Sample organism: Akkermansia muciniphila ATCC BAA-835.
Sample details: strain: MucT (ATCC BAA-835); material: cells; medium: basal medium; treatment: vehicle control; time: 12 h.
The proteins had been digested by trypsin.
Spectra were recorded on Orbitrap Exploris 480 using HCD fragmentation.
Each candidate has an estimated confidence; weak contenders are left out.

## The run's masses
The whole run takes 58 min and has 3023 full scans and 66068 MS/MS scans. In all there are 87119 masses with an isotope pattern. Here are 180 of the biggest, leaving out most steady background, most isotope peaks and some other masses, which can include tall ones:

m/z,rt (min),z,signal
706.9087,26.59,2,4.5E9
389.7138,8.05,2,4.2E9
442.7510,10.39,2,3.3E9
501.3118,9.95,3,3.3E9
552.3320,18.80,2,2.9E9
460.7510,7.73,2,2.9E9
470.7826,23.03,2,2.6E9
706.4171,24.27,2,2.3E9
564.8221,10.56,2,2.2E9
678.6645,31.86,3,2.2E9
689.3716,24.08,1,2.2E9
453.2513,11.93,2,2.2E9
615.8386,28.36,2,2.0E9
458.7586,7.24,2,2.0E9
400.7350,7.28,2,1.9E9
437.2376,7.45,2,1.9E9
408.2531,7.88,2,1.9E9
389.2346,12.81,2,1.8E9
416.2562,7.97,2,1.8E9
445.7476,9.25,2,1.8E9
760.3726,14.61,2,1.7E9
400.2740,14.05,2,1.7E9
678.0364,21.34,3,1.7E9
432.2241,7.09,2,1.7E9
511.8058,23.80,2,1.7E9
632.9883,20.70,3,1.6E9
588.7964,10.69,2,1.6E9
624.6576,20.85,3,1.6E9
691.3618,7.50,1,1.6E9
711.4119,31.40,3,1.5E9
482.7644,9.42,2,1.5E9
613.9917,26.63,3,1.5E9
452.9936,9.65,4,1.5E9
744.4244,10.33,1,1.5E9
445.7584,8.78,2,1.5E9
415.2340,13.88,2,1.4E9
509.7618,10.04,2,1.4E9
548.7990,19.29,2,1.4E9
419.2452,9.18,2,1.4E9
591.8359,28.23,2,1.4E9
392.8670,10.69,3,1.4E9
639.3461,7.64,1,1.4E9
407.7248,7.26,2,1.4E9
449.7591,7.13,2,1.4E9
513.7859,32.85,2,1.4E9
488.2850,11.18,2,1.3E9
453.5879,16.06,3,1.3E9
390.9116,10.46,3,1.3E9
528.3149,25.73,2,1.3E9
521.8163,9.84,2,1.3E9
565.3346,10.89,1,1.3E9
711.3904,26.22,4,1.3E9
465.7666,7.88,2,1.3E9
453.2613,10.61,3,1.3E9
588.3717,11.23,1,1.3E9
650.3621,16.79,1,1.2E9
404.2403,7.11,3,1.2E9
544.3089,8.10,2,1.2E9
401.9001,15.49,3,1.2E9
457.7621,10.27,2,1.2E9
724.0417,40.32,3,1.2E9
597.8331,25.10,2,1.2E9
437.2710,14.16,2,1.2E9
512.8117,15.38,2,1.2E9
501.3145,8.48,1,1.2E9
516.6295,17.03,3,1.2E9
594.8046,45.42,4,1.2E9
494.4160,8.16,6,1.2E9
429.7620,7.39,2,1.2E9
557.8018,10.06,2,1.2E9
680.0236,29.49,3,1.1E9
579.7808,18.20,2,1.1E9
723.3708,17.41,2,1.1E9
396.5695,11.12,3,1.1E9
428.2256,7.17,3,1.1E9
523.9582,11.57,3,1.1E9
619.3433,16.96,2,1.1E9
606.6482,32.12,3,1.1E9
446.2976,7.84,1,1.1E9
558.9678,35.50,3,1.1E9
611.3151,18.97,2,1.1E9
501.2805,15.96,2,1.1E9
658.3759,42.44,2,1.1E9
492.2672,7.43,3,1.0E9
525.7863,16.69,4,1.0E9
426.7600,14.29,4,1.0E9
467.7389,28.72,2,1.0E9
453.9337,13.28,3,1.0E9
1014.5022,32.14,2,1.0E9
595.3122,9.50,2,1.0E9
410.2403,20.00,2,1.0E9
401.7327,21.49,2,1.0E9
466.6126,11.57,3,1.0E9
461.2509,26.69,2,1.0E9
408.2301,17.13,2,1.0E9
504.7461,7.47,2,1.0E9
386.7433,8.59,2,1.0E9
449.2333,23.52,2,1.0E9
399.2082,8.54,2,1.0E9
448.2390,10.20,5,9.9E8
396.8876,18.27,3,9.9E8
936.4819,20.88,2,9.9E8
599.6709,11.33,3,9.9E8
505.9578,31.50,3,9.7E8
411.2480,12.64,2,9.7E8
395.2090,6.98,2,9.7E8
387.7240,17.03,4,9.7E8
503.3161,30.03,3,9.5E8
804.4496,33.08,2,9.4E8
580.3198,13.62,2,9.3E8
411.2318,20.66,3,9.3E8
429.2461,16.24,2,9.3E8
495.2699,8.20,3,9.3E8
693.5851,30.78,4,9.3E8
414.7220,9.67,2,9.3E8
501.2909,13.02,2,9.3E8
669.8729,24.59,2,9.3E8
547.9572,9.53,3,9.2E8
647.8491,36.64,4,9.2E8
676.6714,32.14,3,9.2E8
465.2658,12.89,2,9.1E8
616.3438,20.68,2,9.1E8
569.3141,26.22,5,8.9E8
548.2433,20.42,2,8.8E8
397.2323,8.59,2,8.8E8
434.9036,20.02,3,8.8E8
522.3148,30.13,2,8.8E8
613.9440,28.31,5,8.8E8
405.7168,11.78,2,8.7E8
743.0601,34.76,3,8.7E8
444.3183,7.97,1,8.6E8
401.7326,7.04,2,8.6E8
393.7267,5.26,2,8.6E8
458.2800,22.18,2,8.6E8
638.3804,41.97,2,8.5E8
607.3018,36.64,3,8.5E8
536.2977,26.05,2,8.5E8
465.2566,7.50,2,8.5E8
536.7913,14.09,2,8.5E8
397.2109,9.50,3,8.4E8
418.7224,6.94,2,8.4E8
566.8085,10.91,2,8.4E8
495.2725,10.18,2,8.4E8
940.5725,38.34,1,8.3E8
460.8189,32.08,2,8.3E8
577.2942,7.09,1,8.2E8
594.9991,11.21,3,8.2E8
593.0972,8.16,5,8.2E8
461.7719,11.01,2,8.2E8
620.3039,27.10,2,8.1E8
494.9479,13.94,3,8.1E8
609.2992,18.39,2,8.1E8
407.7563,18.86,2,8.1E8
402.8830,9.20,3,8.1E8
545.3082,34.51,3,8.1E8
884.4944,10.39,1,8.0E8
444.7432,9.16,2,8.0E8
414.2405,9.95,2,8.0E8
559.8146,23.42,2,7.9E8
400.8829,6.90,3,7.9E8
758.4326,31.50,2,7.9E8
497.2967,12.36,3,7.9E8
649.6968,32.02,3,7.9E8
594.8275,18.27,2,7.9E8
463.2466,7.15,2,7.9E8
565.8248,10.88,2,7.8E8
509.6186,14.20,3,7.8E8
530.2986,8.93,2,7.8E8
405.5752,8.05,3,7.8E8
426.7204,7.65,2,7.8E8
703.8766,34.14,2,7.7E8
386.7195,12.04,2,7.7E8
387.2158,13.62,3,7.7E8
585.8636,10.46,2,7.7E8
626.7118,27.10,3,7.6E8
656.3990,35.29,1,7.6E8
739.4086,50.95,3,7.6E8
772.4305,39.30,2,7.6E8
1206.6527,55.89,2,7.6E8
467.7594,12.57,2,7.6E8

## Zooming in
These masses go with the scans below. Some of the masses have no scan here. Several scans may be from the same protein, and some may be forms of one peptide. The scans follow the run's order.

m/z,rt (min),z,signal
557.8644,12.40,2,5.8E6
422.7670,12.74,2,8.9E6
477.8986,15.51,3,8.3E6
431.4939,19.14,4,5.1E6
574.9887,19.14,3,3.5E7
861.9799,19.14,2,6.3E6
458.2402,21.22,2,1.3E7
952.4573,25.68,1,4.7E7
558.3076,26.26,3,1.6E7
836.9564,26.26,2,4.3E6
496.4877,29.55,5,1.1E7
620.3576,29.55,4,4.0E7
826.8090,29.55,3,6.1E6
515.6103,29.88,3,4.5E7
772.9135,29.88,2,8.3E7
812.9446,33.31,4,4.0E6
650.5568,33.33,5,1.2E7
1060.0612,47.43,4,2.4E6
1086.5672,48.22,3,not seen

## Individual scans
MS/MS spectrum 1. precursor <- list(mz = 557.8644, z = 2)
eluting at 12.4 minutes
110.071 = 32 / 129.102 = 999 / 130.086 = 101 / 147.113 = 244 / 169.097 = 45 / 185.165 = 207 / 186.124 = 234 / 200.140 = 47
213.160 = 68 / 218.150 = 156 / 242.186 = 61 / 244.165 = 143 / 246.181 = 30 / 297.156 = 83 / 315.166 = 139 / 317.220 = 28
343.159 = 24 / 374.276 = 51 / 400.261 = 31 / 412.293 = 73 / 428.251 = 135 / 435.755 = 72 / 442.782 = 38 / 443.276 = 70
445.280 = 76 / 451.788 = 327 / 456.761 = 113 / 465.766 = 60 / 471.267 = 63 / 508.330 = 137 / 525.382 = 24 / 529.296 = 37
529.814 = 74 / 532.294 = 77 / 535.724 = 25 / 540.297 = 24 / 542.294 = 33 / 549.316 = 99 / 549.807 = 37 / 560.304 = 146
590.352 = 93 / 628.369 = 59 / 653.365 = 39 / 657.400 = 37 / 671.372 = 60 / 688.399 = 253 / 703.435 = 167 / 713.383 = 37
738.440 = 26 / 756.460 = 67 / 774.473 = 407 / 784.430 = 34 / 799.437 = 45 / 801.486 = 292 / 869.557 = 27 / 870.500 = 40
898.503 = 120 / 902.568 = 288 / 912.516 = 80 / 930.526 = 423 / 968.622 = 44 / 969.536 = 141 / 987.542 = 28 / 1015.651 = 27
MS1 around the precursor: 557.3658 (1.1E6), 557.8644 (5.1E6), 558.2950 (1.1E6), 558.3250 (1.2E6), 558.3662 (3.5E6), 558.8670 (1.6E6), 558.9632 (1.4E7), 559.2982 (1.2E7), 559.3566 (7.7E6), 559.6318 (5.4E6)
Annotation: y1-H2O at 129.102; y1-NH3 at 130.086; y1 at 147.113; a2 at 185.165; b2 at 213.160; y2 at 246.181; y3 at 374.276; b4 at 412.293; y8-H2O++ at 442.782; y8-NH3++ at 443.276; y8++ at 451.788; y9++ at 508.330; b5 at 525.382; y5 at 590.352; y6 at 703.435; y7-H2O at 756.460; y7 at 774.473; y8 at 902.568; b9 at 968.622; y9 at 1015.651
Peptide matches: {"VLKALTDKVK": "secure"}
Protein: Phenylalanine--tRNA ligase beta subunit (pheT, B2UP38)

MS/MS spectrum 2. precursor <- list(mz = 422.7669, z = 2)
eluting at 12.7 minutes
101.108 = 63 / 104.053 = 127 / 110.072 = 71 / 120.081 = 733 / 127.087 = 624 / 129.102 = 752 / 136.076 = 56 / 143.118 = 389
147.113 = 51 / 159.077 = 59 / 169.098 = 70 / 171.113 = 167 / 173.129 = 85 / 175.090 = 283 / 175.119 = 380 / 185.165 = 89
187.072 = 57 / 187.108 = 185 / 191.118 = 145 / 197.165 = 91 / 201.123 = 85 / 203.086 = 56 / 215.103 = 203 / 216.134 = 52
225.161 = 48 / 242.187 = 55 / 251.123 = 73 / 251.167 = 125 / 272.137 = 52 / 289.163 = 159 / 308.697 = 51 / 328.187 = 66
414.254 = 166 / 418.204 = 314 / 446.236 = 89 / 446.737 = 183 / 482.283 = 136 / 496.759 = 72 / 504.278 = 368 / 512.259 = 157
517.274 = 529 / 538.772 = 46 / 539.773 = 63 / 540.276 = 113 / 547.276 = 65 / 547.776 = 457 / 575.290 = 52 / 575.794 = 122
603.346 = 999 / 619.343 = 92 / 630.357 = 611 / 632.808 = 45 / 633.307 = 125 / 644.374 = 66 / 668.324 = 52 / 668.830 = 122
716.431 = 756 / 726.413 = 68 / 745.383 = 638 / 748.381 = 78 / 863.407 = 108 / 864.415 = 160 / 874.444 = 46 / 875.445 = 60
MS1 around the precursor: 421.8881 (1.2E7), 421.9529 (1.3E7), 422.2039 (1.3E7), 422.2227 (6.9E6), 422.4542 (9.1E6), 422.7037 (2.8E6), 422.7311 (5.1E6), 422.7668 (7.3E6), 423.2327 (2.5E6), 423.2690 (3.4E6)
Annotation: a1 at 101.108; y1 at 175.119; b2-NH3 at 225.161; b2 at 242.187; p-NH3++ at 414.254; y4 at 504.278; y5 at 603.346; y6 at 716.431
Peptide matches: {"KLVSLER": "probable"}
Protein: Nuclease (SNase domain protein) (Amuc_0779, B2UQ78)
Likely interfering peptide: AMFADASKDEHGHLR, 4+, precursor 421.95. Ions: b2 at 203.086; y4 at 482.283; y5 at 619.343; y6 at 748.381; y7 at 863.407

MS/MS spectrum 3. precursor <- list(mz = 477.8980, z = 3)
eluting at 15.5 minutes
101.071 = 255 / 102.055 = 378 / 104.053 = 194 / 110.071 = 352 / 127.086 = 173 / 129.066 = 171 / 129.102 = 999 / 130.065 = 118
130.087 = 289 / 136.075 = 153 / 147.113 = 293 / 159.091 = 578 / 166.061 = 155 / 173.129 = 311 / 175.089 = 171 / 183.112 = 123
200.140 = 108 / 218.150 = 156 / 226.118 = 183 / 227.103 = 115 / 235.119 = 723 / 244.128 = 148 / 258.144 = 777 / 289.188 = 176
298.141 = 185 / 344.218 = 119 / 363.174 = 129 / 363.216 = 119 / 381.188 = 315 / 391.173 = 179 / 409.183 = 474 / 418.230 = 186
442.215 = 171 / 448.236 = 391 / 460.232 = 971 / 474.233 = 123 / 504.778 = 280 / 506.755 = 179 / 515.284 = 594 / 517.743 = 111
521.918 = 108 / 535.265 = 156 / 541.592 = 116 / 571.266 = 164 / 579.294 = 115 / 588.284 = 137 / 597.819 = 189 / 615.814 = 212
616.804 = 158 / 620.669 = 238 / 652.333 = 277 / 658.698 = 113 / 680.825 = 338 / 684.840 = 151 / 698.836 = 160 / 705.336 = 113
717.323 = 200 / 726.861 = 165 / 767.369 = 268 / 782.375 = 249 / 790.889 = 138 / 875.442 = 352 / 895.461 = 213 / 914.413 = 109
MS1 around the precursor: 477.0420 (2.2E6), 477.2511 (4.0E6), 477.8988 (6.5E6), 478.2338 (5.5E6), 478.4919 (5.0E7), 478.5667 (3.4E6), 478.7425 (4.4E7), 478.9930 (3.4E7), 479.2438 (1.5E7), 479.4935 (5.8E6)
Annotation: nothing assigned
Peptide matches: unidentified
Part of the spectrum fits: KAMQEEWLKDHPEAAK, 4+, precursor 478.49. Ions: y1 at 147.113; b2 at 200.140; y2 at 218.150; y3 at 289.188; y4 at 418.230; y5 at 515.284; b5 at 588.284; b6 at 717.323; y7 at 767.369; y8 at 895.461

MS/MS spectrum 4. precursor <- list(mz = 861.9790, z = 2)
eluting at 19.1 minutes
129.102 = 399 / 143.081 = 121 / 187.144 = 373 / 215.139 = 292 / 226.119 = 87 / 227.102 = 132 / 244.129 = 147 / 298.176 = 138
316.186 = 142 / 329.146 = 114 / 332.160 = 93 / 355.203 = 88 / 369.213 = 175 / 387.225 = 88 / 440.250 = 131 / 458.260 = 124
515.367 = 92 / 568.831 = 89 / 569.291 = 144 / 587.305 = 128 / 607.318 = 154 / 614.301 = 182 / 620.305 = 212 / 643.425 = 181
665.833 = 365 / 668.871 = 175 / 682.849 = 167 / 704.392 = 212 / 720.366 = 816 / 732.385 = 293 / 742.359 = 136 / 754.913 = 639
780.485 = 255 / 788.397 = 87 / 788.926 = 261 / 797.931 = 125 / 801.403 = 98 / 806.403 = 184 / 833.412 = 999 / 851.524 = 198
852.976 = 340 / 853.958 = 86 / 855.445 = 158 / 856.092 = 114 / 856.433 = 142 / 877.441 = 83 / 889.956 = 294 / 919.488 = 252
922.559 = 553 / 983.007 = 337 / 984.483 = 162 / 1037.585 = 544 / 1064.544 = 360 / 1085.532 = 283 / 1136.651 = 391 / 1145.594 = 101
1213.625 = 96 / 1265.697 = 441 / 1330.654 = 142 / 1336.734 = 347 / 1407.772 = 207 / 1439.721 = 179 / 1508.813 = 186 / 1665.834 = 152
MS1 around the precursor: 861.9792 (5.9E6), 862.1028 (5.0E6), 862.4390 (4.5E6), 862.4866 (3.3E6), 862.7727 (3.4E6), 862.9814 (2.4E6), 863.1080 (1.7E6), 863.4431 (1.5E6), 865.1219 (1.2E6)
Annotation: y1-H2O at 129.102; internal AA at 143.081; a2 at 187.144; b2 at 215.139; internal TAA-H2O at 226.119; internal TAA at 244.129; b3-H2O at 298.176; b3 at 316.186; b4-H2O at 369.213; b4 at 387.225; b5-H2O at 440.250; b5 at 458.260; y4 at 515.367; y10++ at 568.831; b6-H2O at 569.291; b6 at 587.305; y5 at 643.425; y12++ at 668.871; b13++ at 682.849; y13++ at 704.392; b14++ at 732.385; y14++ at 754.913; y6 at 780.485; b15++ at 788.926; b8 at 801.403; y7 at 851.524; p-H2O++ at 852.976; y8 at 922.559; y9 at 1037.585; y10 at 1136.651; y11 at 1265.697; y12 at 1336.734; y13 at 1407.772; y14 at 1508.813
Peptide matches: {"TLTAAEVDAAHQRVLK": "secure"}
Protein: Phenylalanine--tRNA ligase beta subunit (pheT, B2UP38)

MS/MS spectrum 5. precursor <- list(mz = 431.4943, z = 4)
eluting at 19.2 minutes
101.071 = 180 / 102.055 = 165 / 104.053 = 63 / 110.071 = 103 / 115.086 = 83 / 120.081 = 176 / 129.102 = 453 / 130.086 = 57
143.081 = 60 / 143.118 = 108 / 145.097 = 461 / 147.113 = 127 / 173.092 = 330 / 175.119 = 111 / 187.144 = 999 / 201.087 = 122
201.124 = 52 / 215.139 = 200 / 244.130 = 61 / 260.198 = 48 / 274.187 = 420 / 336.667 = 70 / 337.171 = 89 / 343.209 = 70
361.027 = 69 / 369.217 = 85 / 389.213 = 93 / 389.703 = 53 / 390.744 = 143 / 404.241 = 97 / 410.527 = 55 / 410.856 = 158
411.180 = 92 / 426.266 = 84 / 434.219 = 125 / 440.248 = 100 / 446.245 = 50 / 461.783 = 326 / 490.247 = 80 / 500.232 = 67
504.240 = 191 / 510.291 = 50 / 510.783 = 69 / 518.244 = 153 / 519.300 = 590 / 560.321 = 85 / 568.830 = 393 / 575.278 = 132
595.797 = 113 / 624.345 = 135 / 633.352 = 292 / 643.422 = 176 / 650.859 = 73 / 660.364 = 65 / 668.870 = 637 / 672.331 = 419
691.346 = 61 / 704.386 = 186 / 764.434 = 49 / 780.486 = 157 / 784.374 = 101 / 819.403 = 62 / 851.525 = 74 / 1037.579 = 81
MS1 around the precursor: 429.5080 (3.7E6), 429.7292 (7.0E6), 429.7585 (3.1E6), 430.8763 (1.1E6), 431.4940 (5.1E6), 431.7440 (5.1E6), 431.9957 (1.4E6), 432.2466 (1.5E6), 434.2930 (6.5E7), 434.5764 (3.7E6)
Same neutral mass as scan 4, in a different charge state and at about the same time. Recurring here: scan 4's b2, y5, y6, y7, y9, y10++, y12++ and y13++.
Annotation: Q immonium at 101.071; E immonium at 102.055; H immonium at 110.071; internal AA-CO at 115.086; y1-H2O at 129.102; y1-NH3 at 130.086; internal AA at 143.081; internal TA-CO at 145.097; y1 at 147.113; internal TA at 173.092; a2 at 187.144; internal AE at 201.087; b2 at 215.139; internal TAA at 244.130; y2 at 260.198; b4-H2O at 369.217; y6++ at 390.744; y7++ at 426.266; b5-H2O at 440.248; y12+++ at 446.245; y8++ at 461.783; y9-H2O++ at 510.291; y9-NH3++ at 510.783; y9++ at 519.300; y10-NH3++ at 560.321; y10++ at 568.830; b12-H2O++ at 595.797; y11-H2O++ at 624.345; y11++ at 633.352; y5 at 643.422; y12-NH3++ at 660.364; y12++ at 668.870; y13++ at 704.386; y6 at 780.486; y7 at 851.525; y9 at 1037.579
Peptide matches: {"TLTAAEVDAAHQRVLK": "secure"}
Protein: Phenylalanine--tRNA ligase beta subunit (pheT, B2UP38)

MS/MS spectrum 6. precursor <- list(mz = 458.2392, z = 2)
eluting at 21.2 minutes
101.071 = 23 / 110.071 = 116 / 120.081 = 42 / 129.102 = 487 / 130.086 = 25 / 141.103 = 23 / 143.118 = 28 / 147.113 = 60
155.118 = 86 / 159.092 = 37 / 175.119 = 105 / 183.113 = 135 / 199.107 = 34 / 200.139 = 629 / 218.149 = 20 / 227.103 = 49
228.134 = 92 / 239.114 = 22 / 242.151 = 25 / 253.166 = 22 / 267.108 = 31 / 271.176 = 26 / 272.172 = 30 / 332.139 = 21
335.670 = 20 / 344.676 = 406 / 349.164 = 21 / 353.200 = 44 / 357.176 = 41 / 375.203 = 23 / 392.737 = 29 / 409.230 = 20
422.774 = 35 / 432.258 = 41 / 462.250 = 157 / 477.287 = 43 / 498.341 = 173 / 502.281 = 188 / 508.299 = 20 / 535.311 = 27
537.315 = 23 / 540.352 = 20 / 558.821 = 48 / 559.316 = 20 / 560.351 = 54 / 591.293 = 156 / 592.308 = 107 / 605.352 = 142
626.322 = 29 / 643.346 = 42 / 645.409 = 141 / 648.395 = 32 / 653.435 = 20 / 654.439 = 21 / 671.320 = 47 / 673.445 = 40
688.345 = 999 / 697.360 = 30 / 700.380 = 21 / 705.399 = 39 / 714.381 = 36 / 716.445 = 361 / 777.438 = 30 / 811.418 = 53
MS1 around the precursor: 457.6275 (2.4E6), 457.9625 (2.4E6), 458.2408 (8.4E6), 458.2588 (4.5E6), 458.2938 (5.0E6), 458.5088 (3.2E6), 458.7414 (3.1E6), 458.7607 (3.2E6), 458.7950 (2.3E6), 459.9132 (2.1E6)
Annotation: nothing assigned
Peptide matches: no peptide assigned
Part of the spectrum fits: VAKLQILPVHPR, 3+, precursor 457.63. Ions: y1 at 175.119; y2 at 272.172; y3 at 409.230; y4 at 508.299; b5 at 540.352; y5 at 605.352; b6 at 653.435

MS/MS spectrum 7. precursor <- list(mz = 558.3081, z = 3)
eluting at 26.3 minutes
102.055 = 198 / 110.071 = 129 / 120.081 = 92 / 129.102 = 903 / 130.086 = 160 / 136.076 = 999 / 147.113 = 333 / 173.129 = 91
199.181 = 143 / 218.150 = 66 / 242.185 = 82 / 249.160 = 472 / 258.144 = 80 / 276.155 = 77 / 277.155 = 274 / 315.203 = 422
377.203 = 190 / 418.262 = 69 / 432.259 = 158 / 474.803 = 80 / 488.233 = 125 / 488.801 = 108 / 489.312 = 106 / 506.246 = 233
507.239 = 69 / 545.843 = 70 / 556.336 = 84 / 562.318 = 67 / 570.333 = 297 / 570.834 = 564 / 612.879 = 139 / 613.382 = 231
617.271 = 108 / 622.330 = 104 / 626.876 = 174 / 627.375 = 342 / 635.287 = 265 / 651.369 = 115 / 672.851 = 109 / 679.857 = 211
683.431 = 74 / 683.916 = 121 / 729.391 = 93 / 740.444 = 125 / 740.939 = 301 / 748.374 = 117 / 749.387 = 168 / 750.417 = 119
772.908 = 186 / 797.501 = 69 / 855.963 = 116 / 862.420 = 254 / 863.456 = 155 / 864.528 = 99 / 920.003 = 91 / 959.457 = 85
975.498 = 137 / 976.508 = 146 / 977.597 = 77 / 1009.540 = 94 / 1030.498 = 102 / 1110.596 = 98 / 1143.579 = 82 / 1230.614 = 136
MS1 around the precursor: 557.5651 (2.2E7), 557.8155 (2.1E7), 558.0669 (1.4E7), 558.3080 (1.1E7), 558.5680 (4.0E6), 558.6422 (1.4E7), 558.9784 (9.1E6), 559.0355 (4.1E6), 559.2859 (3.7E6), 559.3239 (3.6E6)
Annotation: F immonium at 120.081; y1-H2O at 129.102; y1-NH3 at 130.086; Y immonium at 136.076; y1 at 147.113; y2 at 218.150; y3 at 315.203; y11++ at 672.851; b11++ at 679.857; y12++ at 729.391; y6 at 749.387; y13++ at 772.908; y8 at 1009.540; y9 at 1110.596
Peptide matches: {"KSIAYTFLYRDPAK": "secure"}
Protein: Phenylalanine--tRNA ligase beta subunit (pheT, B2UP38)
Likely interfering peptide: YLLKDKAGIHIINLEETEK, 4+, precursor 557.56. Ions: y2 at 276.155; b2 at 277.155; y3 at 377.203; y4 at 506.246; y5 at 635.287; y6 at 748.374; y7 at 862.420; y8 at 975.498

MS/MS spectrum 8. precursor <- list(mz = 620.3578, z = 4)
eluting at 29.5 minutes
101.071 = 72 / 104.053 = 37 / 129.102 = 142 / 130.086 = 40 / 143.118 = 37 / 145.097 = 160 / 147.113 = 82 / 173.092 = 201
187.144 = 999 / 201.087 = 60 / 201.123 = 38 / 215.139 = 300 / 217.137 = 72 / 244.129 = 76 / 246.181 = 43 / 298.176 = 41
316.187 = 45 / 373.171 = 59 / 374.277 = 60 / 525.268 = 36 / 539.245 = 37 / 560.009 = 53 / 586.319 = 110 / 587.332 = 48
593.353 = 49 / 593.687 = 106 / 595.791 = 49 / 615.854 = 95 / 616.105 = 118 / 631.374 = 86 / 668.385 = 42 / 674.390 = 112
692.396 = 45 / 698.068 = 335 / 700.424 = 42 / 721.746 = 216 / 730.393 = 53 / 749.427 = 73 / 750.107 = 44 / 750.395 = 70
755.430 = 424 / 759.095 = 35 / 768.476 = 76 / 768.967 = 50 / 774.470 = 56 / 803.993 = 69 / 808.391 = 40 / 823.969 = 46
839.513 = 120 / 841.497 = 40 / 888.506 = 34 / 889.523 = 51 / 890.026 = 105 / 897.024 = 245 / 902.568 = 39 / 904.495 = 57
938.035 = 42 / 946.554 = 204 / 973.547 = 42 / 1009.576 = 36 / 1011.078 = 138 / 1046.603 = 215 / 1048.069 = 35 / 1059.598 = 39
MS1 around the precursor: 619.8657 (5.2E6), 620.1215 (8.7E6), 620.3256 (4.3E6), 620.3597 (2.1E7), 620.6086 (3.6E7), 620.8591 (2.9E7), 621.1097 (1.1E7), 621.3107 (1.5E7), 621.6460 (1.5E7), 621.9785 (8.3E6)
Compared with scan 5, this peptide measures about 755.45 Da heavier. Shared peaks include scan 5's b2 and y1. Shifted by that mass, divided by the ion's charge: scan 5's y6++ to 768.476 (y13++ here), y7++ to 803.993 (y14++ here), y8++ to 839.513 (y15++ here), y9++ to 897.024 (y16++ here), y10++ to 946.554 (y17++ here).
Annotation: Q immonium at 101.071; y1-H2O at 129.102; y1-NH3 at 130.086; internal TA-CO at 145.097; y1 at 147.113; internal TA at 173.092; a2 at 187.144; internal AE at 201.087; b2 at 215.139; internal DK at 244.129; y2 at 246.181; b3-H2O at 298.176; b3 at 316.187; internal TAAE at 373.171; y3 at 374.277; y15+++ at 560.009; b12-H2O++ at 595.791; p-H2O++++ at 615.854; p-NH3++++ at 616.105; y17+++ at 631.374; y18+++ at 674.390; y19+++ at 698.068; y20+++ at 721.746; y21+++ at 755.430; y13++ at 768.476; y7 at 774.470; y14++ at 803.993; y15++ at 839.513; y16++ at 897.024; y8 at 902.568; y17++ at 946.554; y18++ at 1011.078; y19++ at 1046.603
Peptide matches: {"TLTAAEVDAAHQRVLKALTDKVK": "secure"}
Protein: Phenylalanine--tRNA ligase beta subunit (pheT, B2UP38)

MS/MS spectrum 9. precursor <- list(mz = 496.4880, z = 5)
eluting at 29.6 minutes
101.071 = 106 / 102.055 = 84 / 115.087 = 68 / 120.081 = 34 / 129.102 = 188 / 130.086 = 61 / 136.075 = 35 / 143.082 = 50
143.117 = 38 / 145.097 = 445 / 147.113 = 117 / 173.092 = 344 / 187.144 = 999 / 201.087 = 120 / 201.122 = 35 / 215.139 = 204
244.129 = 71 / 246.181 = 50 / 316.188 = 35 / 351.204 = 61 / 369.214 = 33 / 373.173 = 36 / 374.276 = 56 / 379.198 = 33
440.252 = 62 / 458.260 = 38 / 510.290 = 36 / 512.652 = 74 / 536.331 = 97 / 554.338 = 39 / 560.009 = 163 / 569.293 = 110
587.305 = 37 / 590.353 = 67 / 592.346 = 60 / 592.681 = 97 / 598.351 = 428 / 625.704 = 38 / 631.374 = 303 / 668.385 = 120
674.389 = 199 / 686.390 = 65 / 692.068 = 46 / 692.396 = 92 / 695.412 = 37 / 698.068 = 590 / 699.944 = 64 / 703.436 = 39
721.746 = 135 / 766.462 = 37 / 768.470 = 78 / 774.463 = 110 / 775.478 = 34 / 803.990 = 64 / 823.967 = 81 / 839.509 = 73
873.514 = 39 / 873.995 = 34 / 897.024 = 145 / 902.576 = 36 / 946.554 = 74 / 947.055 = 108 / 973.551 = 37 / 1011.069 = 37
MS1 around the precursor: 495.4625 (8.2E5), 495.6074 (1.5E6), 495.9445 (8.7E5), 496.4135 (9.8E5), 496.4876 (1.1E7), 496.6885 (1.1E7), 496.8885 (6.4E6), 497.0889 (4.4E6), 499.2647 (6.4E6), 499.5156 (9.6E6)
Same neutral mass as scan 8, at another charge and at about the same time. The peaks in common include scan 8's y15+++, y16++, y17++, y17+++, y18++, y18+++, y19+++ and y20+++.
Annotation: Q immonium at 101.071; E immonium at 102.055; internal AA-CO at 115.087; y1-H2O at 129.102; y1-NH3 at 130.086; internal AA at 143.082; internal TA-CO at 145.097; y1 at 147.113; internal TA at 173.092; a2 at 187.144; internal AE at 201.087; b2 at 215.139; internal DK at 244.129; y2 at 246.181; b3 at 316.188; b4-H2O at 369.214; internal TAAE at 373.173; y3 at 374.276; b5-H2O at 440.252; b5 at 458.260; y13+++ at 512.652; y14+++ at 536.331; y15+++ at 560.009; b6-H2O at 569.293; b6 at 587.305; y5 at 590.353; y16+++ at 598.351; y17+++ at 631.374; y18+++ at 674.389; y19+++ at 698.068; y12++ at 699.944; y6 at 703.436; y20+++ at 721.746; y13++ at 768.470; y14++ at 803.990; y15++ at 839.509; y16++ at 897.024; y8 at 902.576; y17++ at 946.554; y17++ isotope at 947.055; y18++ at 1011.069
Peptide matches: {"TLTAAEVDAAHQRVLKALTDKVK": "secure"}
Protein: Phenylalanine--tRNA ligase beta subunit (pheT, B2UP38)

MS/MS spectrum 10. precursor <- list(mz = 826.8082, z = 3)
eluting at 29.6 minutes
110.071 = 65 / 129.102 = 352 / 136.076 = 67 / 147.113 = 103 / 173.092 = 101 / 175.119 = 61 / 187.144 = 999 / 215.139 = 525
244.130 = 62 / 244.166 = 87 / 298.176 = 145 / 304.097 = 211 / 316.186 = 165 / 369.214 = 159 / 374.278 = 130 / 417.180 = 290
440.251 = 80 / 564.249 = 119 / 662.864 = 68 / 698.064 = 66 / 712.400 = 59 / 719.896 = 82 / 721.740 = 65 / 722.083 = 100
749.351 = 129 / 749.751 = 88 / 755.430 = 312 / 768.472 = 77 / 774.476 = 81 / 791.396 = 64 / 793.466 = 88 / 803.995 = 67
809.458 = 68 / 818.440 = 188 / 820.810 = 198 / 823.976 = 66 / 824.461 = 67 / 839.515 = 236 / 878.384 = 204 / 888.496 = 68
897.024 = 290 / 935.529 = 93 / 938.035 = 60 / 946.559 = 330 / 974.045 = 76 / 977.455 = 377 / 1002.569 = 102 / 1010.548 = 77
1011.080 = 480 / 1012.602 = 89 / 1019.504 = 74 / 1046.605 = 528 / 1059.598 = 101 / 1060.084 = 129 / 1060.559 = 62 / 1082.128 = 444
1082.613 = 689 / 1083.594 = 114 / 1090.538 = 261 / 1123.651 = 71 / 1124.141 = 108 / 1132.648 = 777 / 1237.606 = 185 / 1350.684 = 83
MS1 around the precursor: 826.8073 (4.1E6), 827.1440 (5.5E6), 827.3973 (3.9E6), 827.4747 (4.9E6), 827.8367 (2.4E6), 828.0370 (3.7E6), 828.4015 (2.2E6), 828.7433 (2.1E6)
The same neutral mass as scan 8, in a different charge state and at about the same time. Shared peaks include scan 8's y13++, y14++, y15++, y16++, y17++, y18++, y19++ and y21+++.
Annotation: H immonium at 110.071; y1-H2O at 129.102; y1 at 147.113; internal TA at 173.092; a2 at 187.144; b2 at 215.139; internal DK at 244.130; b3-H2O at 298.176; b3 at 316.186; b4-H2O at 369.214; y3 at 374.278; b5-H2O at 440.251; y21+++ at 755.430; y13++ at 768.472; y7 at 774.476; y14++ at 803.995; p-H2O+++ at 820.810; y15++ at 839.515; b17++ at 888.496; y16++ at 897.024; y17-NH3++ at 938.035; y17++ at 946.559; y18-NH3++ at 1002.569; y18++ at 1011.080; y19++ at 1046.605; y20++ at 1082.128; y21-H2O++ at 1123.651; y21-NH3++ at 1124.141; y21++ at 1132.648
Peptide matches: {"TLTAAEVDAAHQRVLKALTDKVK": "secure"}
Protein: Phenylalanine--tRNA ligase beta subunit (pheT, B2UP38)

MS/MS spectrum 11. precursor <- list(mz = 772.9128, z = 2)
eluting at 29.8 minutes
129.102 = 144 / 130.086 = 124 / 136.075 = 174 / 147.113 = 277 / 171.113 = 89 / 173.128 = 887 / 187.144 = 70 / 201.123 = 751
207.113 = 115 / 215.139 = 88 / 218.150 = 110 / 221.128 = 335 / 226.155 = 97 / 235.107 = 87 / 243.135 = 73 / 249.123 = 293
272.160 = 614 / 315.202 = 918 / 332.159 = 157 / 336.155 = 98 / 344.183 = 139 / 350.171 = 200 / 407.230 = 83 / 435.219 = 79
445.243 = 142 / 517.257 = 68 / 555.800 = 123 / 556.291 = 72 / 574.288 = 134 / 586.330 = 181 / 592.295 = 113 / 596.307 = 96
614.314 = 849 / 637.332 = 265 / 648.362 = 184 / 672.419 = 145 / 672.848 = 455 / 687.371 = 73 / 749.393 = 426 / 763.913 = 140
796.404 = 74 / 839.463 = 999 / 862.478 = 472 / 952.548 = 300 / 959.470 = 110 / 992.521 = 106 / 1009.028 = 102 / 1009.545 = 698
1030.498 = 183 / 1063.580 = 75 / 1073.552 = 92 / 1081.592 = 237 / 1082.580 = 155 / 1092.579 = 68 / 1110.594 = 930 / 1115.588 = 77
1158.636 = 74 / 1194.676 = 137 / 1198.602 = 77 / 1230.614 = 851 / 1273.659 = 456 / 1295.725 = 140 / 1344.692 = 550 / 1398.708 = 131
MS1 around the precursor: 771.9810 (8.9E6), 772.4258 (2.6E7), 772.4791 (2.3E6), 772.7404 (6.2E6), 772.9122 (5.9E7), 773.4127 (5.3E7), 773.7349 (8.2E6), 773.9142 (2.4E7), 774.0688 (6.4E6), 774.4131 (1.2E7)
Compared with scan 7, the neutral mass is about 128.09 Da lighter. Recurring here: that scan's y1, y2, y3, y6, y8, y9 and y11++.
Annotation: y1-H2O at 129.102; y1-NH3 at 130.086; Y immonium at 136.075; y1 at 147.113; a2 at 173.128; b2 at 201.123; internal AY-CO at 207.113; y2 at 218.150; internal AY at 235.107; b3 at 272.160; y3 at 315.202; internal AYT at 336.155; a4 at 407.230; b4 at 435.219; y9++ at 555.800; y5 at 586.330; y10++ at 637.332; y11++ at 672.848; y6 at 749.393; y7 at 862.478; y8-NH3 at 992.521; y8 at 1009.545; y9-H2O at 1092.579; y9 at 1110.594; b9 at 1115.588; b10 at 1230.614; y10 at 1273.659; y11 at 1344.692; b12 at 1398.708
Peptide matches: {"SIAYTFLYRDPAK": "secure"}
Protein: Phenylalanine--tRNA ligase beta subunit (pheT, B2UP38)
Likely interfering peptide: TFTLELPKPPSGEK, 2+, precursor 772.42. Ions: b2 at 249.123; b3 at 350.171; y5 at 517.257; b5 at 592.295; y6 at 614.314; y8 at 839.463; y9 at 952.548; y10 at 1081.592; y11 at 1194.676; y12 at 1295.725

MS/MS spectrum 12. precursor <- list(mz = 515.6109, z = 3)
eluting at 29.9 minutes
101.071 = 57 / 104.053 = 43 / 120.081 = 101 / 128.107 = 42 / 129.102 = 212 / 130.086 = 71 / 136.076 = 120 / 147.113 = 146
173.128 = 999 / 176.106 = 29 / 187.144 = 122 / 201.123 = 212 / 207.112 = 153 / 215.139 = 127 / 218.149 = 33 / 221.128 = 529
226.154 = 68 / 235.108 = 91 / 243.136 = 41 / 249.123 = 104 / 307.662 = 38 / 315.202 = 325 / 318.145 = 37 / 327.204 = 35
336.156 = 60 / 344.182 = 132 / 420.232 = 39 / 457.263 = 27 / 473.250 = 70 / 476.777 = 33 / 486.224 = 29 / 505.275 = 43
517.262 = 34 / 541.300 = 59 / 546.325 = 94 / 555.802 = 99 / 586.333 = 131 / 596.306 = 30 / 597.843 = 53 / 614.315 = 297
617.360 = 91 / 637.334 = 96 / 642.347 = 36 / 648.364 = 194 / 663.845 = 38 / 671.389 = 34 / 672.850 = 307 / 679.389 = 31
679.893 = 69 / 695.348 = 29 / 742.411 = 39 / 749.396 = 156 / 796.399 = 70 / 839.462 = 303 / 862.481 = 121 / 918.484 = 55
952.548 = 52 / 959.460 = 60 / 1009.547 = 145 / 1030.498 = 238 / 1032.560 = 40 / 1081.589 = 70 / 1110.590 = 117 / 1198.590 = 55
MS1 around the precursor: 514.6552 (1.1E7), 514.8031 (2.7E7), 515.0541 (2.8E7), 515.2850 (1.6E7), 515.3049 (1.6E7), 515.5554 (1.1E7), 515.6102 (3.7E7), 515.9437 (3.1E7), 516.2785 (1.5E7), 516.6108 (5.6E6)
Same neutral mass as scan 11, at another charge and at about the same time. The peaks in common include that scan's y5, y6, y7, y8, y9, y9++, y10++ and y11++.
Annotation: F immonium at 120.081; y1-H2O at 129.102; y1-NH3 at 130.086; Y immonium at 136.076; y1 at 147.113; a2 at 173.128; b2 at 201.123; internal AY-CO at 207.112; y2 at 218.149; internal AY at 235.108; y3 at 315.202; internal AYT-H2O at 318.145; internal AYT at 336.156; y8++ at 505.275; y9++ at 555.802; y5 at 586.333; y10++ at 637.334; y11-H2O++ at 663.845; y11++ at 672.850; y6 at 749.396; y7 at 862.481; y8 at 1009.547; y9 at 1110.590
Peptide matches: {"SIAYTFLYRDPAK": "secure"}
Protein: Phenylalanine--tRNA ligase beta subunit (pheT, B2UP38)
Likely interfering peptide: TFTLELPKPPSGEK, 3+, precursor 515.28. Ions: b2 at 249.123; y5 at 517.262; y6 at 614.315; y7 at 742.411; y8 at 839.462; y9 at 952.548; y10 at 1081.589

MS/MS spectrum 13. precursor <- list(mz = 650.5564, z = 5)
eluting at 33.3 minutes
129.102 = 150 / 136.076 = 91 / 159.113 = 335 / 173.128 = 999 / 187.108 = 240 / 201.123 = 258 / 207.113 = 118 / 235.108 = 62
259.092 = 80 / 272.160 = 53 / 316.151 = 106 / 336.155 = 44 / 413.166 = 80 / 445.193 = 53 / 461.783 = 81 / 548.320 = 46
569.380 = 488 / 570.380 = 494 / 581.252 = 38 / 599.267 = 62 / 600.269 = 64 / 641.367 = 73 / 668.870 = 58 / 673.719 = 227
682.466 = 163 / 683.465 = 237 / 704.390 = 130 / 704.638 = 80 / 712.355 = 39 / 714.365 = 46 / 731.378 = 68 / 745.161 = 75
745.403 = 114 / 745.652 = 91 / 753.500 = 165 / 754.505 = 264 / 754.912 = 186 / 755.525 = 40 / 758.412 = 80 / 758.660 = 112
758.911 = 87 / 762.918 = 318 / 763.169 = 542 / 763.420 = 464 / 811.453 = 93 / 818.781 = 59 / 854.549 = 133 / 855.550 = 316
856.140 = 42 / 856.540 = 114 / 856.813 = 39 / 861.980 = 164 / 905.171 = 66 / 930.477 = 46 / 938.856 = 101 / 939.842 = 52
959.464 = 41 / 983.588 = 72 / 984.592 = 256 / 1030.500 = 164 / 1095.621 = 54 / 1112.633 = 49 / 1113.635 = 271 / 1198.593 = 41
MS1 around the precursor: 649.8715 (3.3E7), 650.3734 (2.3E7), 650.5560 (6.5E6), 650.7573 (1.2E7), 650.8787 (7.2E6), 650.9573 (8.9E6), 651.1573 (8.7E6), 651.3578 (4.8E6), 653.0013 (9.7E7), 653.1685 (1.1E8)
Against scan 5, this peptide measures about 1525.80 Da heavier. Recurring here: that scan's y8++, y12++ and y13++.
Annotation: y1-H2O at 129.102; Y immonium at 136.076; a2 at 173.128; b2 at 201.123; b3 at 272.160; internal AYT at 336.155; y8++ at 461.783; y18+++ at 641.367; y12++ at 668.870; y19+++ at 673.719; y13++ at 704.390; y14++ at 754.912; y15++ at 811.453; y23+++ at 856.140; y16++ at 861.980; y24+++ at 905.171; y25+++ at 938.856
Peptide matches: {"SIAYTFLYRDPAKTLTAAEVDAAHQRVLK": "probable"}
Protein: Phenylalanine--tRNA ligase beta subunit (pheT, B2UP38)
Likely interfering peptide: SVEETALPLLAR, 2+, precursor 649.87. Ions: b2 at 187.108; b3 at 316.151; b4 at 445.193; y5 at 569.380; y7 at 753.500; y8 at 854.549; y9 at 983.588; y10 at 1112.633

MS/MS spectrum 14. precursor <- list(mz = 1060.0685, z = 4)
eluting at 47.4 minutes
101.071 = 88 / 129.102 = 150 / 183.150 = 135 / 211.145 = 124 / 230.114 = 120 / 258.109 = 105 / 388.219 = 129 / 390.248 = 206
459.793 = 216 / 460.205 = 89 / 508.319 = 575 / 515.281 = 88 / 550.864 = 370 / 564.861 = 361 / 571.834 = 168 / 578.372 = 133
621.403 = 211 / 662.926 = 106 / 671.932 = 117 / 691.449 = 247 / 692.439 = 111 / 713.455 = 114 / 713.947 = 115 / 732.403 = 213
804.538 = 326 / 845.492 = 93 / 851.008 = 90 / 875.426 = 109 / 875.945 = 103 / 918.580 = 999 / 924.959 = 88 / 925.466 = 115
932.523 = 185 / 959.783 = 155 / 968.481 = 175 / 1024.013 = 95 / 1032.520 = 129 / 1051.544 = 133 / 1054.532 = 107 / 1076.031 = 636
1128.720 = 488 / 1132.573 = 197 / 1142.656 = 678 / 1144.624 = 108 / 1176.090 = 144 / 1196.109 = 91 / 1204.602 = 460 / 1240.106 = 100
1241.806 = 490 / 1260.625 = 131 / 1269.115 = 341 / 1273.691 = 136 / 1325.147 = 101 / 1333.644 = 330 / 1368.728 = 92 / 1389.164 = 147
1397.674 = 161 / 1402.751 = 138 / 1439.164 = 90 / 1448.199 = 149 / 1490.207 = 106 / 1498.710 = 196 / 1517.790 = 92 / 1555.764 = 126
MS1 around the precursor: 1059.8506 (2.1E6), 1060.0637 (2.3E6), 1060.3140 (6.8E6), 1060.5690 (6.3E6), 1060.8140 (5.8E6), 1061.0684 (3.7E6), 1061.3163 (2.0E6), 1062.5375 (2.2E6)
Annotation: Q immonium at 101.071; internal PL-CO at 183.150; internal PL at 211.145; internal TQ at 230.114; internal QE at 258.109; y3 at 390.248; b8++ at 459.793; internal TTQE at 460.205; b9++ at 508.319; b10++ at 564.861; y10++ at 571.834; b5 at 578.372; b11++ at 621.403; b12-H2O++ at 662.926; b12++ at 671.932; b6 at 691.449; b13-H2O++ at 713.455; b13-NH3++ at 713.947; y6 at 732.403; b7 at 804.538; y7 at 845.492; b15++ at 851.008; y15++ at 875.426; b8 at 918.580; y16++ at 924.959; y16++ isotope at 925.466; y8 at 932.523; y17++ at 968.481; y18-NH3++ at 1024.013; y18++ at 1032.520; y19++ at 1076.031; b10 at 1128.720; y20++ at 1132.573; y10 at 1142.656; y21++ at 1176.090; y22-NH3++ at 1196.109; y22++ at 1204.602; b11 at 1241.806; y23-NH3++ at 1260.625; y23++ at 1269.115; y11 at 1273.691; y24-NH3++ at 1325.147; y24++ at 1333.644; y25-NH3++ at 1389.164; y25++ at 1397.674; y12 at 1402.751; y26++ at 1448.199; y27-NH3++ at 1490.207; y27++ at 1498.710; y13 at 1517.790
Peptide matches: {"ILTLHLINPLITTQEEGSISQSVTMDEMPLSINLDKSR": "probable"}
Protein: Permease YjgP/YjgQ family protein (Amuc_0318, B2UMV4)

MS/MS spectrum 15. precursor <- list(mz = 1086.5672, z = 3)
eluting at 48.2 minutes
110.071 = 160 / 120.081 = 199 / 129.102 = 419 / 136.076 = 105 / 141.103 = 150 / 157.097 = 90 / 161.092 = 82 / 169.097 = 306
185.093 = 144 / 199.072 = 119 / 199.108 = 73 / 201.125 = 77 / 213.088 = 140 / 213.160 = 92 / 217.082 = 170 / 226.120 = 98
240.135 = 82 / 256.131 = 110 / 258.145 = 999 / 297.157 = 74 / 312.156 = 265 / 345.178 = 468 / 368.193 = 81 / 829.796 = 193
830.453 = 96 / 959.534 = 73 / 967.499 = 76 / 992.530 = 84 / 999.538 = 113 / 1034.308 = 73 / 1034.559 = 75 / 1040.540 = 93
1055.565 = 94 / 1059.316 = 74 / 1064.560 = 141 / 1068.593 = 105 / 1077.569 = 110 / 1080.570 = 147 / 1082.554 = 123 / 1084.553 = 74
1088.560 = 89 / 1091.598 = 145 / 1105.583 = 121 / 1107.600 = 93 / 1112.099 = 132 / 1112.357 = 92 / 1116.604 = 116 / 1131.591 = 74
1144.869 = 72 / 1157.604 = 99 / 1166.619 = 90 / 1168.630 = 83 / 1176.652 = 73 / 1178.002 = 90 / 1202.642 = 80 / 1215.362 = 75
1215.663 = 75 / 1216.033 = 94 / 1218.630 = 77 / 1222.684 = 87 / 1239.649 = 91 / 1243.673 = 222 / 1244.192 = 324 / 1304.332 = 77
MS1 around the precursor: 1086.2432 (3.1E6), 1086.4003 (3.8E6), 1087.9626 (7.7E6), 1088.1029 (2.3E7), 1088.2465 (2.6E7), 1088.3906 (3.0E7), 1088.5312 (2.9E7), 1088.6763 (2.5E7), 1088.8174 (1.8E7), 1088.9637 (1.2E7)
Annotation: nothing assigned
Peptide matches: unknown

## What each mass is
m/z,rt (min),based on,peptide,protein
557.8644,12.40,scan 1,VLKALTDKVK,pheT
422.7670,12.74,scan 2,KLVSLER,Nuclease (SNase domain protein) (B2UQ78)
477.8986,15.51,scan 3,unknown,-
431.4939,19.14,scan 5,TLTAAEVDAAHQRVLK,pheT
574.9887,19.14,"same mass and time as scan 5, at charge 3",TLTAAEVDAAHQRVLK,pheT
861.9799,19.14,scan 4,TLTAAEVDAAHQRVLK,pheT
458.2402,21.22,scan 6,unknown,-
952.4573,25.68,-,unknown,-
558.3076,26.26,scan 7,KSIAYTFLYRDPAK,pheT
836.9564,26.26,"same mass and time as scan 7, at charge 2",KSIAYTFLYRDPAK,pheT
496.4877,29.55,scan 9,TLTAAEVDAAHQRVLKALTDKVK,pheT
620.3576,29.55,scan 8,TLTAAEVDAAHQRVLKALTDKVK,pheT
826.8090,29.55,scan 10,TLTAAEVDAAHQRVLKALTDKVK,pheT
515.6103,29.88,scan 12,SIAYTFLYRDPAK,pheT
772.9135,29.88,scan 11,SIAYTFLYRDPAK,pheT
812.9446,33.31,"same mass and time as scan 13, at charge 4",SIAYTFLYRDPAKTLTAAEVDAAHQRVLK,pheT
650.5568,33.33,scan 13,SIAYTFLYRDPAKTLTAAEVDAAHQRVLK,pheT
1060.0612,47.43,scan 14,ILTLHLINPLITTQEEGSISQSVTMDEMPLSINLDKSR,Permease YjgP/YjgQ family protein (B2UMV4)
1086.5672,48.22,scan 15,unknown,-

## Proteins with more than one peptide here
- Scans 1, 4, 5, 7, 8, 9, 10, 11, 12 and 13: 6 peptides of Phenylalanine--tRNA ligase beta subunit (pheT, B2UP38). These scans cover residues 798-834 of its 839 residues.